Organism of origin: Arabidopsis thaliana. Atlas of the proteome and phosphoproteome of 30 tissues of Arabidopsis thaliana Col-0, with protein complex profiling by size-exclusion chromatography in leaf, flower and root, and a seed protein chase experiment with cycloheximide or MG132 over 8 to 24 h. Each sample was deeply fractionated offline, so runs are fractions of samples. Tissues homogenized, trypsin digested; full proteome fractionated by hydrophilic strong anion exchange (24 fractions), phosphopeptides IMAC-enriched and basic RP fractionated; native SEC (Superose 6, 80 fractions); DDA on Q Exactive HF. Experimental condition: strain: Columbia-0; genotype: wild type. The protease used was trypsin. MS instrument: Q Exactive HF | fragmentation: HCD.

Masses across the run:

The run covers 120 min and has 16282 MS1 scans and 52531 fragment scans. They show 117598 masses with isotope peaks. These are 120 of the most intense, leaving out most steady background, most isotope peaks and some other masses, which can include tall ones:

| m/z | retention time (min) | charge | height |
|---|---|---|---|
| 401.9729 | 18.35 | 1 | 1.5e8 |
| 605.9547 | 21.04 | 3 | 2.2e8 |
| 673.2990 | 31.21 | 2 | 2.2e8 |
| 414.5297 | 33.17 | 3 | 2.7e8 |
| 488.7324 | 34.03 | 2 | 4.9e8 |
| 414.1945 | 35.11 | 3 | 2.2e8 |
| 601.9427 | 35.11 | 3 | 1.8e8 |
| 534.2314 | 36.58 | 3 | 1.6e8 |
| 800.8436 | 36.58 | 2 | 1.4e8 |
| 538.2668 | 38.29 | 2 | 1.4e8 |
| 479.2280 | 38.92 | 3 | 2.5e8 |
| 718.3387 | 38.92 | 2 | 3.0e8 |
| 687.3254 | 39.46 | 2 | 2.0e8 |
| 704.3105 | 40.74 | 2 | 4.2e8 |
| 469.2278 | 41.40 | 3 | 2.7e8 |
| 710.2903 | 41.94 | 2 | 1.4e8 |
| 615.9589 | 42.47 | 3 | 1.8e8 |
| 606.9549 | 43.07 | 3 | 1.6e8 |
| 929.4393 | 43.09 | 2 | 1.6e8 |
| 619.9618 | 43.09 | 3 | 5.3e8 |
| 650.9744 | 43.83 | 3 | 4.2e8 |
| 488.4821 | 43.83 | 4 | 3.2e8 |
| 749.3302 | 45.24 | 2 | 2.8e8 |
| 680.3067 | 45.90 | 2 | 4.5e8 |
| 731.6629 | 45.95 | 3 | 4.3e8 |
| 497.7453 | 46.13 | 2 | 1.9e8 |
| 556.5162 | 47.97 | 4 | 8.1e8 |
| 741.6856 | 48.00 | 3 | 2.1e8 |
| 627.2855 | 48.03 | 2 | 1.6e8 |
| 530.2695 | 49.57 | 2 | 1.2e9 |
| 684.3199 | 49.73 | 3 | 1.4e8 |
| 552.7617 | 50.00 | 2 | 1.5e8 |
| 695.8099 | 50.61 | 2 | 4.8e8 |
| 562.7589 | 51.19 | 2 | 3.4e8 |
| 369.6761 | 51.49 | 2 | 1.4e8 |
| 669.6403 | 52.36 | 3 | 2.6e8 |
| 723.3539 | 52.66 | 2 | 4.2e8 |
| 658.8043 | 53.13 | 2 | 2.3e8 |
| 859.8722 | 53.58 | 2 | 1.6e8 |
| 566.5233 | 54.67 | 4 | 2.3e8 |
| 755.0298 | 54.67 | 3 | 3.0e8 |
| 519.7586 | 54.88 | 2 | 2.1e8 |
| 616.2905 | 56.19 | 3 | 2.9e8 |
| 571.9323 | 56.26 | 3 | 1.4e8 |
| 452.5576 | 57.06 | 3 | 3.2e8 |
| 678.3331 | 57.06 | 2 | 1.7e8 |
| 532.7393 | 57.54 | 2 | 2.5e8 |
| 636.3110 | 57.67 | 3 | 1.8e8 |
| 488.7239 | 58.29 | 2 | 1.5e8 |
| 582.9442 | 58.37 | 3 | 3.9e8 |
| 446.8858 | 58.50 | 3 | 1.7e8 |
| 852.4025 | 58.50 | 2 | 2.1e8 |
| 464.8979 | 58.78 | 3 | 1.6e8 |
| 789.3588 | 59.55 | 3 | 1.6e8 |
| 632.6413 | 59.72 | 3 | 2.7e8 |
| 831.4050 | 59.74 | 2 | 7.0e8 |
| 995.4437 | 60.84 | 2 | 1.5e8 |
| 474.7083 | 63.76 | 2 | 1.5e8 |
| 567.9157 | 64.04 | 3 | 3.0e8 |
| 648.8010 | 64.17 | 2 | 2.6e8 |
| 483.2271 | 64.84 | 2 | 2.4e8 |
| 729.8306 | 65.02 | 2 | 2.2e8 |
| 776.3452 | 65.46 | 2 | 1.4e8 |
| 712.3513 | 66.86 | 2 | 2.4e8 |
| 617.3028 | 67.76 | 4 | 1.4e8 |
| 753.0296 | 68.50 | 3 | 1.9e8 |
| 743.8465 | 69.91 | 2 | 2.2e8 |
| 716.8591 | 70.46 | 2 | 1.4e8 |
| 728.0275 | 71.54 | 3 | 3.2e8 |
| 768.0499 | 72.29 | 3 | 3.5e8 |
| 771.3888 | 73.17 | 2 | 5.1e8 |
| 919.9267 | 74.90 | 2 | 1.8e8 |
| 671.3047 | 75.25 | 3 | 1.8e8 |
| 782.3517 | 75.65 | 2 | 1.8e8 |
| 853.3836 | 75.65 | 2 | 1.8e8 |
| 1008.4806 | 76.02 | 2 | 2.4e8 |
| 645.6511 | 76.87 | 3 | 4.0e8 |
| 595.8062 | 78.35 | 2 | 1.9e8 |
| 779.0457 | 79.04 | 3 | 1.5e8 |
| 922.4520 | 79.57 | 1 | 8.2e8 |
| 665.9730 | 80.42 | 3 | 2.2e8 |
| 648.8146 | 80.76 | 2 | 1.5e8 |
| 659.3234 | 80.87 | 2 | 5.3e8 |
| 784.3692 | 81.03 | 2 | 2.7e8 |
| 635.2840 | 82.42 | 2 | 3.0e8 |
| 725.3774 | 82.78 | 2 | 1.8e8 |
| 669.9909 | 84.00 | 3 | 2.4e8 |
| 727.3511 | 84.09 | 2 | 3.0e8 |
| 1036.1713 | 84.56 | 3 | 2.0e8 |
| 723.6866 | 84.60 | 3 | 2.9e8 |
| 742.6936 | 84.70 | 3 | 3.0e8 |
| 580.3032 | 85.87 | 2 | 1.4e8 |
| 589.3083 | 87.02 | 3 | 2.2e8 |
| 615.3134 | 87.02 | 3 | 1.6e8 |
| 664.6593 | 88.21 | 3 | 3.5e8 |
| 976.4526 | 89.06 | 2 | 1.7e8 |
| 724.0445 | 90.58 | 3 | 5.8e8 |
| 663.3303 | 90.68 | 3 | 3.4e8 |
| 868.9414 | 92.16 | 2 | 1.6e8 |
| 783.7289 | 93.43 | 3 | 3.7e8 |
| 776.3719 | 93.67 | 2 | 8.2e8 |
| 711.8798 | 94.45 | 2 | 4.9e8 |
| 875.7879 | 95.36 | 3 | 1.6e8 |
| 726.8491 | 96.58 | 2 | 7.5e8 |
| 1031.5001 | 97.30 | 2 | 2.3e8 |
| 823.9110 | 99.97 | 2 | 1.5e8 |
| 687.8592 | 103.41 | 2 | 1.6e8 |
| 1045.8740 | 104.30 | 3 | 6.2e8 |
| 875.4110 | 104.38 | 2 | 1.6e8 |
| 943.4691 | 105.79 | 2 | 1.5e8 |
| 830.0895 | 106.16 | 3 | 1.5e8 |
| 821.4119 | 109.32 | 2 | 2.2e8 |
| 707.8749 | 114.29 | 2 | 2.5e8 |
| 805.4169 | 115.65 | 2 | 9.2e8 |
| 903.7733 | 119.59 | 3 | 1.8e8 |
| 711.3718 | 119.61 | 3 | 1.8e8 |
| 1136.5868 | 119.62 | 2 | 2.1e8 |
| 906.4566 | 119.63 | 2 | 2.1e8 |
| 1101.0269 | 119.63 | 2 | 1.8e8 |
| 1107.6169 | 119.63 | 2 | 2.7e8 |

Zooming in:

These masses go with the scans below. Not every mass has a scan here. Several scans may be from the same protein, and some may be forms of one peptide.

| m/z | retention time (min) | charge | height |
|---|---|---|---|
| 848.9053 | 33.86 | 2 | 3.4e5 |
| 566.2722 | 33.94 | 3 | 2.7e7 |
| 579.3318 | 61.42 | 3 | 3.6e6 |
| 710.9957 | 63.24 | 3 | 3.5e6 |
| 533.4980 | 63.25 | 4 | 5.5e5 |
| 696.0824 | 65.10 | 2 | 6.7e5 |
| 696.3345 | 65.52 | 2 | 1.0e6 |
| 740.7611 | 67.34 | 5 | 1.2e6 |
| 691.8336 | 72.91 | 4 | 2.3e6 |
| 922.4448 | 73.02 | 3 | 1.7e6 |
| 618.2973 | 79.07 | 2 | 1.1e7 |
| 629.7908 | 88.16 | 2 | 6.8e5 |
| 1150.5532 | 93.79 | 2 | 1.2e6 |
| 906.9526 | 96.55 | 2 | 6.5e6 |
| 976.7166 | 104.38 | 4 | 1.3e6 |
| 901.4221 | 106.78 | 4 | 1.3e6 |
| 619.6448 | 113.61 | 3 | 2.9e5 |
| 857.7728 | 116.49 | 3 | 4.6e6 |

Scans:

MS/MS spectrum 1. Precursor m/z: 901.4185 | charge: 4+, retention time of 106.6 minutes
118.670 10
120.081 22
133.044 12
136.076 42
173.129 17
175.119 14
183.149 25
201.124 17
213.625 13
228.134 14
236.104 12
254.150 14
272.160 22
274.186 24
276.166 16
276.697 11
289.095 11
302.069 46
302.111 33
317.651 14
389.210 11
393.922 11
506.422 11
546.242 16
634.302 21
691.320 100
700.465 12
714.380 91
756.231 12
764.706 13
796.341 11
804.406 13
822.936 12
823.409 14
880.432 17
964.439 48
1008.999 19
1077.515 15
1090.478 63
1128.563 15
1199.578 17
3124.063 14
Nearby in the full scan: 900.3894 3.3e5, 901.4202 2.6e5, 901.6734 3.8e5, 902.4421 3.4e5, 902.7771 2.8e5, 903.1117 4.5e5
Assignment: DTLWHSSAHILGQALEQEYGC[+57.0215]QLC[+57.0215]IGPC[+57.0215]TTR selected as M+1 (more likely than not); or DTLWHSSAHILGQALEQEYGC[+57.0215]Q[+0.9840]LC[+57.0215]IGPC[+57.0215]TTR (less likely)
A deamidated peptide is hard to tell from a heavier isotope of the unmodified one.
From: Threonine--tRNA ligase, mitochondrial 1 (THRRS, O04630)
Fragment assignments for the first candidate:
| m/z | ion |
|---|---|
| 133.044 | imm C(cam) |
| 136.076 | imm Y |
| 175.119 | y1 |
| 276.166 | y2 |
| 317.651 | y5^2+ |
| 634.302 | y5 |
| 691.320 | y6 |
| 804.406 | y7 |
| 880.432 | b16^2+ |
| 964.439 | y8 |
| 1008.999 | b18^2+ |
| 1077.515 | y9 |

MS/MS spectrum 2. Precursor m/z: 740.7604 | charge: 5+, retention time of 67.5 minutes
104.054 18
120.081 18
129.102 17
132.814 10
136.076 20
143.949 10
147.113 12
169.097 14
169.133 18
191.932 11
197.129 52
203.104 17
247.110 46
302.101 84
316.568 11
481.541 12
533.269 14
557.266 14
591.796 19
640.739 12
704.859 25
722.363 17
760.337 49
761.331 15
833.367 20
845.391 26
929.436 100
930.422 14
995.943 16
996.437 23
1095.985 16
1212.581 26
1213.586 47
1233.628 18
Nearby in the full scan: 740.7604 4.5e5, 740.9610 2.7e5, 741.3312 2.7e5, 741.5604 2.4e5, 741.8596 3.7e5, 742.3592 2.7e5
Assignment: FPLGEKPGGDDVPVVTTMPAPHSVEDHKPEEEEK selected as M+2 (highly likely)
From: Dehydrin ERD10 (ERD10, P42759)
Fragment assignments:
| m/z | ion |
|---|---|
| 104.054 | imm M |
| 120.081 | imm F |
| 129.102 | y1-H2O |
| 147.113 | y1 |
| 203.104 | y3^2+ |
| 557.266 | b11^2+ |
| 704.859 | b14^2+ |
| 760.337 | y6 |
| 845.391 | y14^2+ |
| 929.436 | y16^2+ |
| 1212.581 | b12 |
| 1213.586 | b12 M+1 |

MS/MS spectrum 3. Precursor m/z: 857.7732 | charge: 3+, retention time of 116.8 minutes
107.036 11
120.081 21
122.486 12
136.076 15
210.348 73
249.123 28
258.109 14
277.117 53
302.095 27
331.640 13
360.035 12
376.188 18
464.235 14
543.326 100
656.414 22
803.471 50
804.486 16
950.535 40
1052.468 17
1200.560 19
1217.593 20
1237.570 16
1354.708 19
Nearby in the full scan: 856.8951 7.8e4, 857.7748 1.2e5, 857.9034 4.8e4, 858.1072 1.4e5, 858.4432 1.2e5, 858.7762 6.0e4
Assignment: QELFFSHQLSPGSYFFLPLGTR (highly likely)
From: Threonine--tRNA ligase, mitochondrial 1 (THRRS, O04630)
Fragment assignments:
| m/z | ion |
|---|---|
| 120.081 | imm F |
| 136.076 | imm Y |
| 258.109 | b2 |
| 543.326 | y5 |
| 656.414 | y6 |
| 803.471 | y7 |
| 950.535 | y8 |
| 1200.560 | b10-NH3 |
| 1217.593 | b10 |
| 1354.708 | y12 |

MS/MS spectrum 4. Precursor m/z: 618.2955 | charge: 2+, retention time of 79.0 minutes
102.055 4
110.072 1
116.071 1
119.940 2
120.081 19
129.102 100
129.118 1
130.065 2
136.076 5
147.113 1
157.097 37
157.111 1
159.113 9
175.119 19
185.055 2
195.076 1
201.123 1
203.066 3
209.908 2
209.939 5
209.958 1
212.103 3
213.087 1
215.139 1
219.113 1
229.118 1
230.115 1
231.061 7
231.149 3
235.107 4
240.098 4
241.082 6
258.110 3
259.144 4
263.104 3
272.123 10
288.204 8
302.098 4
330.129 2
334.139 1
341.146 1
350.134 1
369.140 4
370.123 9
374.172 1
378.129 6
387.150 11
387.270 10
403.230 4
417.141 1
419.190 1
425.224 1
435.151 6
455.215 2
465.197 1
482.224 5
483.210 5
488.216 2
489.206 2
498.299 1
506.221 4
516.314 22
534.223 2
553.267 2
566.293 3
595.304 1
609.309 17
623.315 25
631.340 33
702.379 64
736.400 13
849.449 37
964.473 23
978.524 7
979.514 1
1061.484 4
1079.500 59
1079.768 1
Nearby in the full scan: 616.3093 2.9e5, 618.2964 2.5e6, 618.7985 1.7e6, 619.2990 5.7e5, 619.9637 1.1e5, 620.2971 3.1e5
Assignment: GVDDFADEVIR (highly likely)
From: Cytochrome P450 86B1 (CYP86B1, Q9FMY1)
Fragment assignments:
| m/z | ion |
|---|---|
| 102.055 | imm E |
| 120.081 | imm F |
| 129.102 | a2 |
| 157.097 | b2 |
| 175.119 | y1 |
| 201.123 | internal EV-CO |
| 203.066 | internal DD-CO |
| 219.113 | internal FA |
| 229.118 | internal EV |
| 231.061 | internal DD |
| 235.107 | internal DF-CO |
| 263.104 | internal DF |
| 272.123 | b3 |
| 288.204 | y2 |
| 330.129 | internal VDD |
| 334.139 | internal DFA |
| 369.140 | b4-H2O |
| 378.129 | internal DDF |
| 387.150 | b4 |
| 387.270 | y3 |
| 425.224 | y7^2+ |
| 498.299 | y4-H2O |
| 506.221 | a5 |
| 516.314 | y4 |
| 534.223 | b5 |
| 631.340 | y5 |
| 702.379 | y6 |
| 849.449 | y7 |
| 964.473 | y8 |
| 1061.484 | b10 |
| 1079.500 | y9 |

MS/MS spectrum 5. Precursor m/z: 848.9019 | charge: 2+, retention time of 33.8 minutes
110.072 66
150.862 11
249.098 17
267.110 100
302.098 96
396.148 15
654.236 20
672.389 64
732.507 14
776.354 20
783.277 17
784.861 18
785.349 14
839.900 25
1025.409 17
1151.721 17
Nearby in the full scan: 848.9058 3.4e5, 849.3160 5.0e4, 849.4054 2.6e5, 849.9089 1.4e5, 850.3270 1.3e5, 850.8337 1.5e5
Assignment: HEEEEENKPSLLDK (highly likely)
From: Dehydrin ERD10 (ERD10, P42759)
Fragment assignments:
| m/z | ion |
|---|---|
| 110.072 | imm H |
| 249.098 | b2-H2O |
| 267.110 | b2 |
| 396.148 | b3 |
| 654.236 | b5 |
| 672.389 | y6 |
| 783.277 | b6 |
| 839.900 | parent-H2O^2+ |
| 1025.409 | b8 |

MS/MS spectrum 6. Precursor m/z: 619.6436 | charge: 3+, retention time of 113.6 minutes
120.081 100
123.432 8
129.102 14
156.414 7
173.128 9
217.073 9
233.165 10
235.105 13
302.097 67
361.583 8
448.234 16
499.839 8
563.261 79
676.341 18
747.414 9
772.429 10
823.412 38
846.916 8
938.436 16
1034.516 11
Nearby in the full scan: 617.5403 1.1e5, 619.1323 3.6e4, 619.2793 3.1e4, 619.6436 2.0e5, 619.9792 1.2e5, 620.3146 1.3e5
Assignment: SDKLQSLFDFIDIC[+57.0215]R (highly likely)
From: Plant UBX domain-containing protein 13 (PUX13, Q9C5G7)
Fragment assignments:
| m/z | ion |
|---|---|
| 120.081 | imm F |
| 448.234 | y3 |
| 563.261 | y4 |
| 676.341 | y5 |
| 823.412 | y6 |
| 938.436 | y7 |
| 1034.516 | b9 |

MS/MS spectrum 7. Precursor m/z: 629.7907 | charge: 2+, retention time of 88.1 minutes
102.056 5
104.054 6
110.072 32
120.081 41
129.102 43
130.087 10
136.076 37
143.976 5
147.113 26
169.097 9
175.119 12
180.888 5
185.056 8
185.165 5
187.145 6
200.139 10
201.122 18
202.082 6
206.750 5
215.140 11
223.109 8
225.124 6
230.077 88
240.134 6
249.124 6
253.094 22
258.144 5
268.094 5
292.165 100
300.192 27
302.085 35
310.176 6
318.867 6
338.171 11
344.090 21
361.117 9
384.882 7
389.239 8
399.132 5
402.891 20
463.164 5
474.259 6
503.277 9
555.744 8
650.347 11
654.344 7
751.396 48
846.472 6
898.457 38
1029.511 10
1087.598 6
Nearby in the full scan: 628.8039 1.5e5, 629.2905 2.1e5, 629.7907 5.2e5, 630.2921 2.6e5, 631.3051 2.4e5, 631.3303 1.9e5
Assignment: DNMFTFNIEK (almost certain)
From: Threonine--tRNA ligase, mitochondrial 1 (THRRS, O04630)
Fragment assignments:
| m/z | ion |
|---|---|
| 102.056 | imm E |
| 104.054 | imm M |
| 120.081 | imm F |
| 129.102 | y1-H2O |
| 130.087 | y1-NH3 |
| 147.113 | y1 |
| 202.082 | a2 |
| 230.077 | b2 |
| 258.144 | y2-H2O |
| 344.090 | b3-NH3 |
| 361.117 | b3 |
| 389.239 | y3 |
| 503.277 | y4 |
| 650.347 | y5 |
| 751.396 | y6 |
| 898.457 | y7 |
| 1029.511 | y8 |

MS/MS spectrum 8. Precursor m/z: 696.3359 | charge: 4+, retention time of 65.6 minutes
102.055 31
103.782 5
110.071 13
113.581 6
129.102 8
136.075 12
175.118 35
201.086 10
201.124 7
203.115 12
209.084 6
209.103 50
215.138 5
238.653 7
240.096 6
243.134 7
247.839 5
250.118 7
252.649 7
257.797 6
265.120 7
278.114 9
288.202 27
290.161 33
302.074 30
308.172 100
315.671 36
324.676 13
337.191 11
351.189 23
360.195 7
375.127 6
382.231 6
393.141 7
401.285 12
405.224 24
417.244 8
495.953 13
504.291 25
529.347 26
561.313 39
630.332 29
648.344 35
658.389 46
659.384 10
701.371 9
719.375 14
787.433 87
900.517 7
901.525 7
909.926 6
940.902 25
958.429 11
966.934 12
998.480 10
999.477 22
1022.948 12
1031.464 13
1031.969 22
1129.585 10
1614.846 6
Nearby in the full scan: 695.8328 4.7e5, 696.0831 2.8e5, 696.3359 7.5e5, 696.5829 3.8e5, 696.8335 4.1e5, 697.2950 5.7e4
Assignment: HAVPVGSAENNM[+15.9949]QHYNDIEEQIIR selected as M+2 (almost certain)
From: Plant UBX domain-containing protein 13 (PUX13, Q9C5G7)
Fragment assignments:
| m/z | ion |
|---|---|
| 102.055 | imm E |
| 110.071 | imm H |
| 136.075 | imm Y |
| 175.118 | y1 |
| 201.086 | internal AE |
| 203.115 | b4^2+ |
| 209.103 | b2 |
| 215.138 | internal IE-CO |
| 243.134 | internal IE |
| 250.118 | internal YN-CO |
| 252.649 | b5^2+ |
| 278.114 | internal YN |
| 288.202 | y2 |
| 290.161 | b3-H2O |
| 308.172 | b3 |
| 315.671 | b7-H2O^2+ |
| 324.676 | b7^2+ |
| 351.189 | b8-H2O^2+ |
| 360.195 | b8^2+ |
| 393.141 | internal YND |
| 401.285 | y3 |
| 405.224 | b4 |
| 504.291 | b5 |
| 529.347 | y4 |
| 561.313 | b6 |
| 630.332 | b7-H2O |
| 648.344 | b7 |
| 658.389 | y5 |
| 701.371 | b8-H2O |
| 719.375 | b8 |
| 787.433 | y6 |
| 900.517 | y7 |
| 901.525 | y7 M+1 |
| 909.926 | y14^2+ |
| 940.902 | b17^2+ |
| 958.429 | y15-NH3^2+ |
| 966.934 | y15^2+ |
| 1022.948 | y16-NH3^2+ |
| 1031.464 | y16^2+ |
| 1031.969 | y16^2+ M+1 |
| 1129.585 | y9 |

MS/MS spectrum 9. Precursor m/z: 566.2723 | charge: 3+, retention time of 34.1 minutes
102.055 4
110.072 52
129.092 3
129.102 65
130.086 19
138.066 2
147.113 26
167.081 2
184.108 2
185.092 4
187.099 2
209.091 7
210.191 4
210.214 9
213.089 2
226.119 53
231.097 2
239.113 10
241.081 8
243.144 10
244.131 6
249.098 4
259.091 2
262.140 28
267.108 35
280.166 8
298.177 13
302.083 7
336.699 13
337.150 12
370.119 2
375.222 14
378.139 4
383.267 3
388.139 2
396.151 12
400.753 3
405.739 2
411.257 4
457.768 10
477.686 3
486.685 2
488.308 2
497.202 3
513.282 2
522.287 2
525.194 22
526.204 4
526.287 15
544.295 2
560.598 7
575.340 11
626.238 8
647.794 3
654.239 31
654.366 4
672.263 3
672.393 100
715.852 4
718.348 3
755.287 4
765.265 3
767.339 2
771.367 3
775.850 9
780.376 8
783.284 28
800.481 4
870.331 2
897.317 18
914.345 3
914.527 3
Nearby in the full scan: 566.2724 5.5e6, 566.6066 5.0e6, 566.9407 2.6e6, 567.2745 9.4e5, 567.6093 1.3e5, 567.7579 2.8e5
The same neutral mass as scan 5, at another charge and at about the same time. Recurring here: scan 5's b2, b3, b5, b6 and y6.
Assignment: HEEEEENKPSLLDK (almost certain)
From: Dehydrin ERD10 (ERD10, P42759)
Fragment assignments:
| m/z | ion |
|---|---|
| 102.055 | imm E |
| 110.072 | imm H |
| 129.102 | y1-H2O |
| 130.086 | y1-NH3 |
| 147.113 | y1 |
| 167.081 | internal PS-H2O |
| 185.092 | internal PS |
| 231.097 | internal EE-CO |
| 239.113 | a2 |
| 241.081 | internal EE-H2O |
| 243.144 | internal NK |
| 244.131 | y2-H2O |
| 249.098 | b2-H2O |
| 259.091 | internal EE |
| 262.140 | y2 |
| 267.108 | b2 |
| 280.166 | internal PSL-H2O |
| 298.177 | internal PSL |
| 336.699 | y6^2+ |
| 375.222 | y3 |
| 378.139 | b3-H2O |
| 396.151 | b3 |
| 400.753 | y7^2+ |
| 411.257 | internal PSLL |
| 457.768 | y8^2+ |
| 488.308 | y4 |
| 497.202 | a4 |
| 513.282 | y9-H2O^2+ |
| 522.287 | y9^2+ |
| 525.194 | b4 |
| 526.287 | internal PSLLD |
| 560.598 | parent-NH3^3+ |
| 575.340 | y5 |
| 626.238 | a5 |
| 654.239 | b5 |
| 672.393 | y6 |
| 715.852 | y12^2+ |
| 718.348 | b12^2+ |
| 755.287 | a6 |
| 765.265 | b6-H2O |
| 767.339 | b13-NH3^2+ |
| 771.367 | y13-H2O^2+ |
| 775.850 | b13^2+ |
| 780.376 | y13^2+ |
| 783.284 | b6 |
| 800.481 | y7 |
| 897.317 | b7 |
| 914.527 | y8 |

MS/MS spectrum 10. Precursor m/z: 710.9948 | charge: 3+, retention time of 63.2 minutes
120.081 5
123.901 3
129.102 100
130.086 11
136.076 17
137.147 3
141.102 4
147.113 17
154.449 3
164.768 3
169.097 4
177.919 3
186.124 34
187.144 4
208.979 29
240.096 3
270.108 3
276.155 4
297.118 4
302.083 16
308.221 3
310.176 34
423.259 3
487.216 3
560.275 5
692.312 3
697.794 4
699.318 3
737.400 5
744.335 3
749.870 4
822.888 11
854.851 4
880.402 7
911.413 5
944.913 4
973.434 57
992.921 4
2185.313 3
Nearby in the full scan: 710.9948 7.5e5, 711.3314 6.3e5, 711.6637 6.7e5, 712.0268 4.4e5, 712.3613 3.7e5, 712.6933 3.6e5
Assignment: GKGEDTFGSRDEDWQLYK (highly likely)
From: Actin-related protein 5 (ARP5, Q940Z2)
Fragment assignments:
| m/z | ion |
|---|---|
| 120.081 | imm F |
| 129.102 | y1-H2O |
| 130.086 | y1-NH3 |
| 136.076 | imm Y |
| 147.113 | y1 |
| 169.097 | b2-NH3 |
| 186.124 | b2 |
| 310.176 | y2 |
| 423.259 | y3 |
| 487.216 | b5 |
| 697.794 | b13^2+ |
| 737.400 | y5 |
| 822.888 | y13^2+ |
| 854.851 | b15^2+ |
| 880.402 | y14^2+ |
| 911.413 | b16^2+ |
| 944.913 | y15^2+ |
| 973.434 | y16^2+ |

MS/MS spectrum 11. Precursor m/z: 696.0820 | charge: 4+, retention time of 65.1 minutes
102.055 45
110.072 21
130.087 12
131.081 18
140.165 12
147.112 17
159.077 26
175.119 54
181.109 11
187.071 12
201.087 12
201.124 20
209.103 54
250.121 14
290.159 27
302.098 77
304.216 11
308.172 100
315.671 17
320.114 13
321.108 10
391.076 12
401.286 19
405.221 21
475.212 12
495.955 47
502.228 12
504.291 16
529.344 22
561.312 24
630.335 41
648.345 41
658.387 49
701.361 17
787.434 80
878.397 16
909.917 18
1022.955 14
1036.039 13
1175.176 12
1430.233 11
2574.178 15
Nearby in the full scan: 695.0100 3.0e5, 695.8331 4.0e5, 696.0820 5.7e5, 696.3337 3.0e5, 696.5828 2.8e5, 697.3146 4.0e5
Assignment: HAVPVGSAENNM[+15.9949]QHYNDIEEQIIR selected as M+1 (highly likely)
From: Plant UBX domain-containing protein 13 (PUX13, Q9C5G7)
Fragment assignments:
| m/z | ion |
|---|---|
| 102.055 | imm E |
| 110.072 | imm H |
| 131.081 | internal SA-CO |
| 159.077 | internal SA |
| 175.119 | y1 |
| 181.109 | a2 |
| 201.087 | internal AE |
| 209.103 | b2 |
| 290.159 | b3-H2O |
| 308.172 | b3 |
| 315.671 | b7-H2O^2+ |
| 401.286 | y3 |
| 405.221 | b4 |
| 504.291 | b5 |
| 529.344 | y4 |
| 561.312 | b6 |
| 630.335 | b7-H2O |
| 648.345 | b7 |
| 658.387 | y5 |
| 787.434 | y6 |
| 909.917 | y14^2+ |
| 1022.955 | y16-NH3^2+ |

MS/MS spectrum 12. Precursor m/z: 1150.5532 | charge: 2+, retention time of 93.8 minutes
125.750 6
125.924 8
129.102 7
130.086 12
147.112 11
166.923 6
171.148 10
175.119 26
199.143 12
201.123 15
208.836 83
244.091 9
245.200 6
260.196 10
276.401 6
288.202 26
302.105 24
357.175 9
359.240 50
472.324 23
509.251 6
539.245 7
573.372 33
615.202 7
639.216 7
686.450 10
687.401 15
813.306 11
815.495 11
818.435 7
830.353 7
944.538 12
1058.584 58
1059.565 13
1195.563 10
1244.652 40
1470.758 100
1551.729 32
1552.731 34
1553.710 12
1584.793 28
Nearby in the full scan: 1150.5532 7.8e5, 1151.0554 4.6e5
Assignment: VVENNC[+57.0215]NPEWNEELTLALR (almost certain)
From: phosphoglucomutase (alpha-D-glucose-1,6-bisphosphate-dependent) (AT9943_LOCUS5174, A0A7G2E3S3)
Fragment assignments:
| m/z | ion |
|---|---|
| 171.148 | a2 |
| 175.119 | y1 |
| 199.143 | b2 |
| 244.091 | internal EN |
| 288.202 | y2 |
| 359.240 | y3 |
| 472.324 | y4 |
| 539.245 | b5-NH3 |
| 573.372 | y5 |
| 686.450 | y6 |
| 813.306 | b7-NH3 |
| 815.495 | y7 |
| 830.353 | b7 |
| 944.538 | y8 |
| 1058.584 | y9 |
| 1244.652 | y10 |
| 1470.758 | y12 |
| 1584.793 | y13 |

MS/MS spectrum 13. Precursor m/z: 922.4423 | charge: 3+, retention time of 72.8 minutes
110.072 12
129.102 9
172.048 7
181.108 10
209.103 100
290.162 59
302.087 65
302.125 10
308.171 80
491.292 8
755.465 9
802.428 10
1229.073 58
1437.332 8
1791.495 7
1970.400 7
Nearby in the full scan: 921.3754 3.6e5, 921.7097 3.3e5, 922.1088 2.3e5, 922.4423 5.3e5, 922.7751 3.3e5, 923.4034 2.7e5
Assignment: HAVPVGSAENNMQHYNDIEEQIIR selected as M+1 (about even)
From: Plant UBX domain-containing protein 13 (PUX13, Q9C5G7), if the peptide is right
Fragment assignments:
| m/z | ion |
|---|---|
| 110.072 | imm H |
| 181.108 | a2 |
| 209.103 | b2 |
| 290.162 | b3-H2O |
| 308.171 | b3 |
| 1229.073 | y21^2+ |

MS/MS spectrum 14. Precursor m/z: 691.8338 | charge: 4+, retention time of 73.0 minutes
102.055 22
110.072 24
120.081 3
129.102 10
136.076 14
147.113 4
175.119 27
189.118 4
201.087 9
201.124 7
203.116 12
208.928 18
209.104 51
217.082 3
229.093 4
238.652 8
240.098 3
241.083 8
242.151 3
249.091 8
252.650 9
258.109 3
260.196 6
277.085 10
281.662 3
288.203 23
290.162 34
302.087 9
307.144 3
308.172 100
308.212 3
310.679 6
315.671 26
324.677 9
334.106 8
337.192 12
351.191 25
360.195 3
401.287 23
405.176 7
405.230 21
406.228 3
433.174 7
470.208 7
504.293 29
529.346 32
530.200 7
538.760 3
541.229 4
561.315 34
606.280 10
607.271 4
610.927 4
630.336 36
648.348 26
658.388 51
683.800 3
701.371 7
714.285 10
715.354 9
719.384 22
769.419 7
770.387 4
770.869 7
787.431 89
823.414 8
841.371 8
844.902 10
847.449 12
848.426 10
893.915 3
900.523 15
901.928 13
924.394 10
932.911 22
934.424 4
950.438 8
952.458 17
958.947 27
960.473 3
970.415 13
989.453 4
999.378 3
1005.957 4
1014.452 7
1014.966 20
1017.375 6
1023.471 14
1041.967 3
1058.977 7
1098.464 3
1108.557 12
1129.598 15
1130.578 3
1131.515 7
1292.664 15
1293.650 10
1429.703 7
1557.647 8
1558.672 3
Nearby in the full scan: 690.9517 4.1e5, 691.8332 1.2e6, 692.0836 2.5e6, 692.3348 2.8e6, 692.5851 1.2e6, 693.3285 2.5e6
Assignment: HAVPVGSAENNMQHYNDIEEQIIR (almost certain)
From: Plant UBX domain-containing protein 13 (PUX13, Q9C5G7)
Fragment assignments:
| m/z | ion |
|---|---|
| 102.055 | imm E |
| 110.072 | imm H |
| 136.076 | imm Y |
| 175.119 | y1 |
| 201.087 | internal AE |
| 203.116 | b4^2+ |
| 209.104 | b2 |
| 229.093 | internal NN |
| 240.098 | internal EQ-H2O |
| 242.151 | internal QI |
| 252.650 | b5^2+ |
| 258.109 | internal EQ |
| 288.203 | y2 |
| 290.162 | b3-H2O |
| 308.172 | b3 |
| 315.671 | b7-H2O^2+ |
| 324.677 | b7^2+ |
| 351.191 | b8-H2O^2+ |
| 360.195 | b8^2+ |
| 401.287 | y3 |
| 405.230 | b4 |
| 504.293 | b5 |
| 529.346 | y4 |
| 530.200 | internal HYND |
| 538.760 | b11^2+ |
| 561.315 | b6 |
| 630.336 | b7-H2O |
| 648.348 | b7 |
| 658.388 | y5 |
| 701.371 | b8-H2O |
| 715.354 | y11^2+ |
| 719.384 | b8 |
| 769.419 | y6-H2O |
| 770.387 | y12-H2O^2+ |
| 770.869 | y12-NH3^2+ |
| 787.431 | y6 |
| 844.902 | y13^2+ |
| 848.426 | b9 |
| 900.523 | y7 |
| 901.928 | y14^2+ |
| 924.394 | b17-NH3^2+ |
| 932.911 | b17^2+ |
| 950.438 | y15-NH3^2+ |
| 958.947 | y15^2+ |
| 989.453 | b18^2+ |
| 1014.966 | y16-NH3^2+ |
| 1023.471 | y16^2+ |
| 1129.598 | y9 |
| 1429.703 | y11 |
Likely interfering peptide: M[+15.9949]EGVESFDVDIK (2+), giving y1 147.113, y2 260.196, b2 277.085, b3 334.106, b4 433.174, y7 823.414, y8 952.458, y10 1108.557

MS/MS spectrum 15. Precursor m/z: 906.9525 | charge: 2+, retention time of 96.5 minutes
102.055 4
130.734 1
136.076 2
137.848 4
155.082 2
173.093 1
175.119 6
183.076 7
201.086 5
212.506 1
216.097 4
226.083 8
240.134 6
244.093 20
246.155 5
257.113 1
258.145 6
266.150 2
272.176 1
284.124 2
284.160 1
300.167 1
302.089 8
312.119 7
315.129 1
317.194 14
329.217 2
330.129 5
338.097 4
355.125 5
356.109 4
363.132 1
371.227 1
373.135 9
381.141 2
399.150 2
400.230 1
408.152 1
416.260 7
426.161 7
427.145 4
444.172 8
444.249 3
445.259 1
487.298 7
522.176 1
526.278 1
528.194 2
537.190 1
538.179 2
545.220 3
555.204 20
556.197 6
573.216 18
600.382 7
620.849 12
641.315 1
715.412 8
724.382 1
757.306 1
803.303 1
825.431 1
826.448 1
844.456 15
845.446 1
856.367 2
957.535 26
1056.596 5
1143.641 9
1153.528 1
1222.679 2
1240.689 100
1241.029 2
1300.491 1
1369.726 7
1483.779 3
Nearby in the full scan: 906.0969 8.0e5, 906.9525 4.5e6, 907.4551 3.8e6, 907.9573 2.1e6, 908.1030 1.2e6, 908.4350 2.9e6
Assignment: EAENEPSVLEDLAVAAR (almost certain)
From: Emb2735 (At5g06240, A0A178UQ00)
Fragment assignments:
| m/z | ion |
|---|---|
| 102.055 | a1 |
| 173.093 | a2 |
| 175.119 | y1 |
| 183.076 | b2-H2O |
| 201.086 | b2 |
| 216.097 | internal EN-CO |
| 226.083 | internal EN-H2O |
| 244.093 | internal EN |
| 246.155 | y2 |
| 266.150 | internal PSV-H2O |
| 284.160 | internal PSV |
| 300.167 | y3-NH3 |
| 312.119 | b3-H2O |
| 315.129 | internal AEN |
| 317.194 | y3 |
| 330.129 | b3 |
| 355.125 | internal ENE-H2O |
| 373.135 | internal ENE |
| 416.260 | y4 |
| 426.161 | b4-H2O |
| 427.145 | b4-NH3 |
| 444.172 | b4 |
| 487.298 | y5 |
| 545.220 | a5 |
| 555.204 | b5-H2O |
| 573.216 | b5 |
| 600.382 | y6 |
| 620.849 | y12^2+ |
| 641.315 | internal PSVLED |
| 715.412 | y7 |
| 757.306 | b7 |
| 826.448 | y8-H2O |
| 844.456 | y8 |
| 856.367 | b8 |
| 957.535 | y9 |
| 1056.596 | y10 |
| 1143.641 | y11 |
| 1222.679 | y12-H2O |
| 1240.689 | y12 |
| 1369.726 | y13 |
| 1483.779 | y14 |

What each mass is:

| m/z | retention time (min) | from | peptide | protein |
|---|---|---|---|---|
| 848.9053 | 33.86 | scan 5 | HEEEEENKPSLLDK | ERD10 |
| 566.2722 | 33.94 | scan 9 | HEEEEENKPSLLDK | ERD10 |
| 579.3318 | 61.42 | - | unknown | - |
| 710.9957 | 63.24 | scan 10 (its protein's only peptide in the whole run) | GKGEDTFGSRDEDWQLYK | ARP5 (rests on one peptide) |
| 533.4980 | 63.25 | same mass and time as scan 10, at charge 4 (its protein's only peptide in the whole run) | GKGEDTFGSRDEDWQLYK | ARP5 (rests on one peptide) |
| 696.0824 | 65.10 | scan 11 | HAVPVGSAENNM[+15.9949]QHYNDIEEQIIR selected as M+1 | PUX13 |
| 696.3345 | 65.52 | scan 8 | HAVPVGSAENNM[+15.9949]QHYNDIEEQIIR selected as M+2 | PUX13 |
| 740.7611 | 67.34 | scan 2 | FPLGEKPGGDDVPVVTTMPAPHSVEDHKPEEEEK selected as M+2 | ERD10 |
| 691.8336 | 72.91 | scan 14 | HAVPVGSAENNMQHYNDIEEQIIR | PUX13 |
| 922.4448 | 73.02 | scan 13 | HAVPVGSAENNMQHYNDIEEQIIR selected as M+1 (uncertain) | PUX13, if the peptide is right |
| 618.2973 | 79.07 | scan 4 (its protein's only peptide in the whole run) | GVDDFADEVIR | CYP86B1 (rests on one peptide) |
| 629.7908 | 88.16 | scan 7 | DNMFTFNIEK | THRRS |
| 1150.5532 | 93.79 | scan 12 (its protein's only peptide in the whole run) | VVENNC[+57.0215]NPEWNEELTLALR | phosphoglucomutase (alpha-D-glucose-1,6-bisphosphate-dependent) (A0A7G2E3S3) (rests on one peptide) |
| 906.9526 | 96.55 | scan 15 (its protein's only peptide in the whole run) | EAENEPSVLEDLAVAAR | Emb2735 (A0A178UQ00) (rests on one peptide) |
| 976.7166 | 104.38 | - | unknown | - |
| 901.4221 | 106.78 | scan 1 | DTLWHSSAHILGQALEQEYGC[+57.0215]QLC[+57.0215]IGPC[+57.0215]TTR selected as M+1 (uncertain) | THRRS |
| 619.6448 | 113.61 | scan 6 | SDKLQSLFDFIDIC[+57.0215]R | PUX13 |
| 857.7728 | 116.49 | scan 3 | QELFFSHQLSPGSYFFLPLGTR | THRRS |

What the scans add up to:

- Scans 1, 3 and 7: 3 peptides of Threonine--tRNA ligase, mitochondrial 1 (THRRS, O04630). These scans cover residues 143-173, 324-345 and 388-397 of its 709 residues.
- Scans 2, 5 and 9: 2 peptides of Dehydrin ERD10 (ERD10, P42759). These scans cover residues 87-100 and 154-187 of its 260 residues.
- Scans 6, 8, 11 and 14: 2 peptides of Plant UBX domain-containing protein 13 (PUX13, Q9C5G7). These scans cover residues 163-186 and 467-481 of its 525 residues. Scan 13 may belong here too.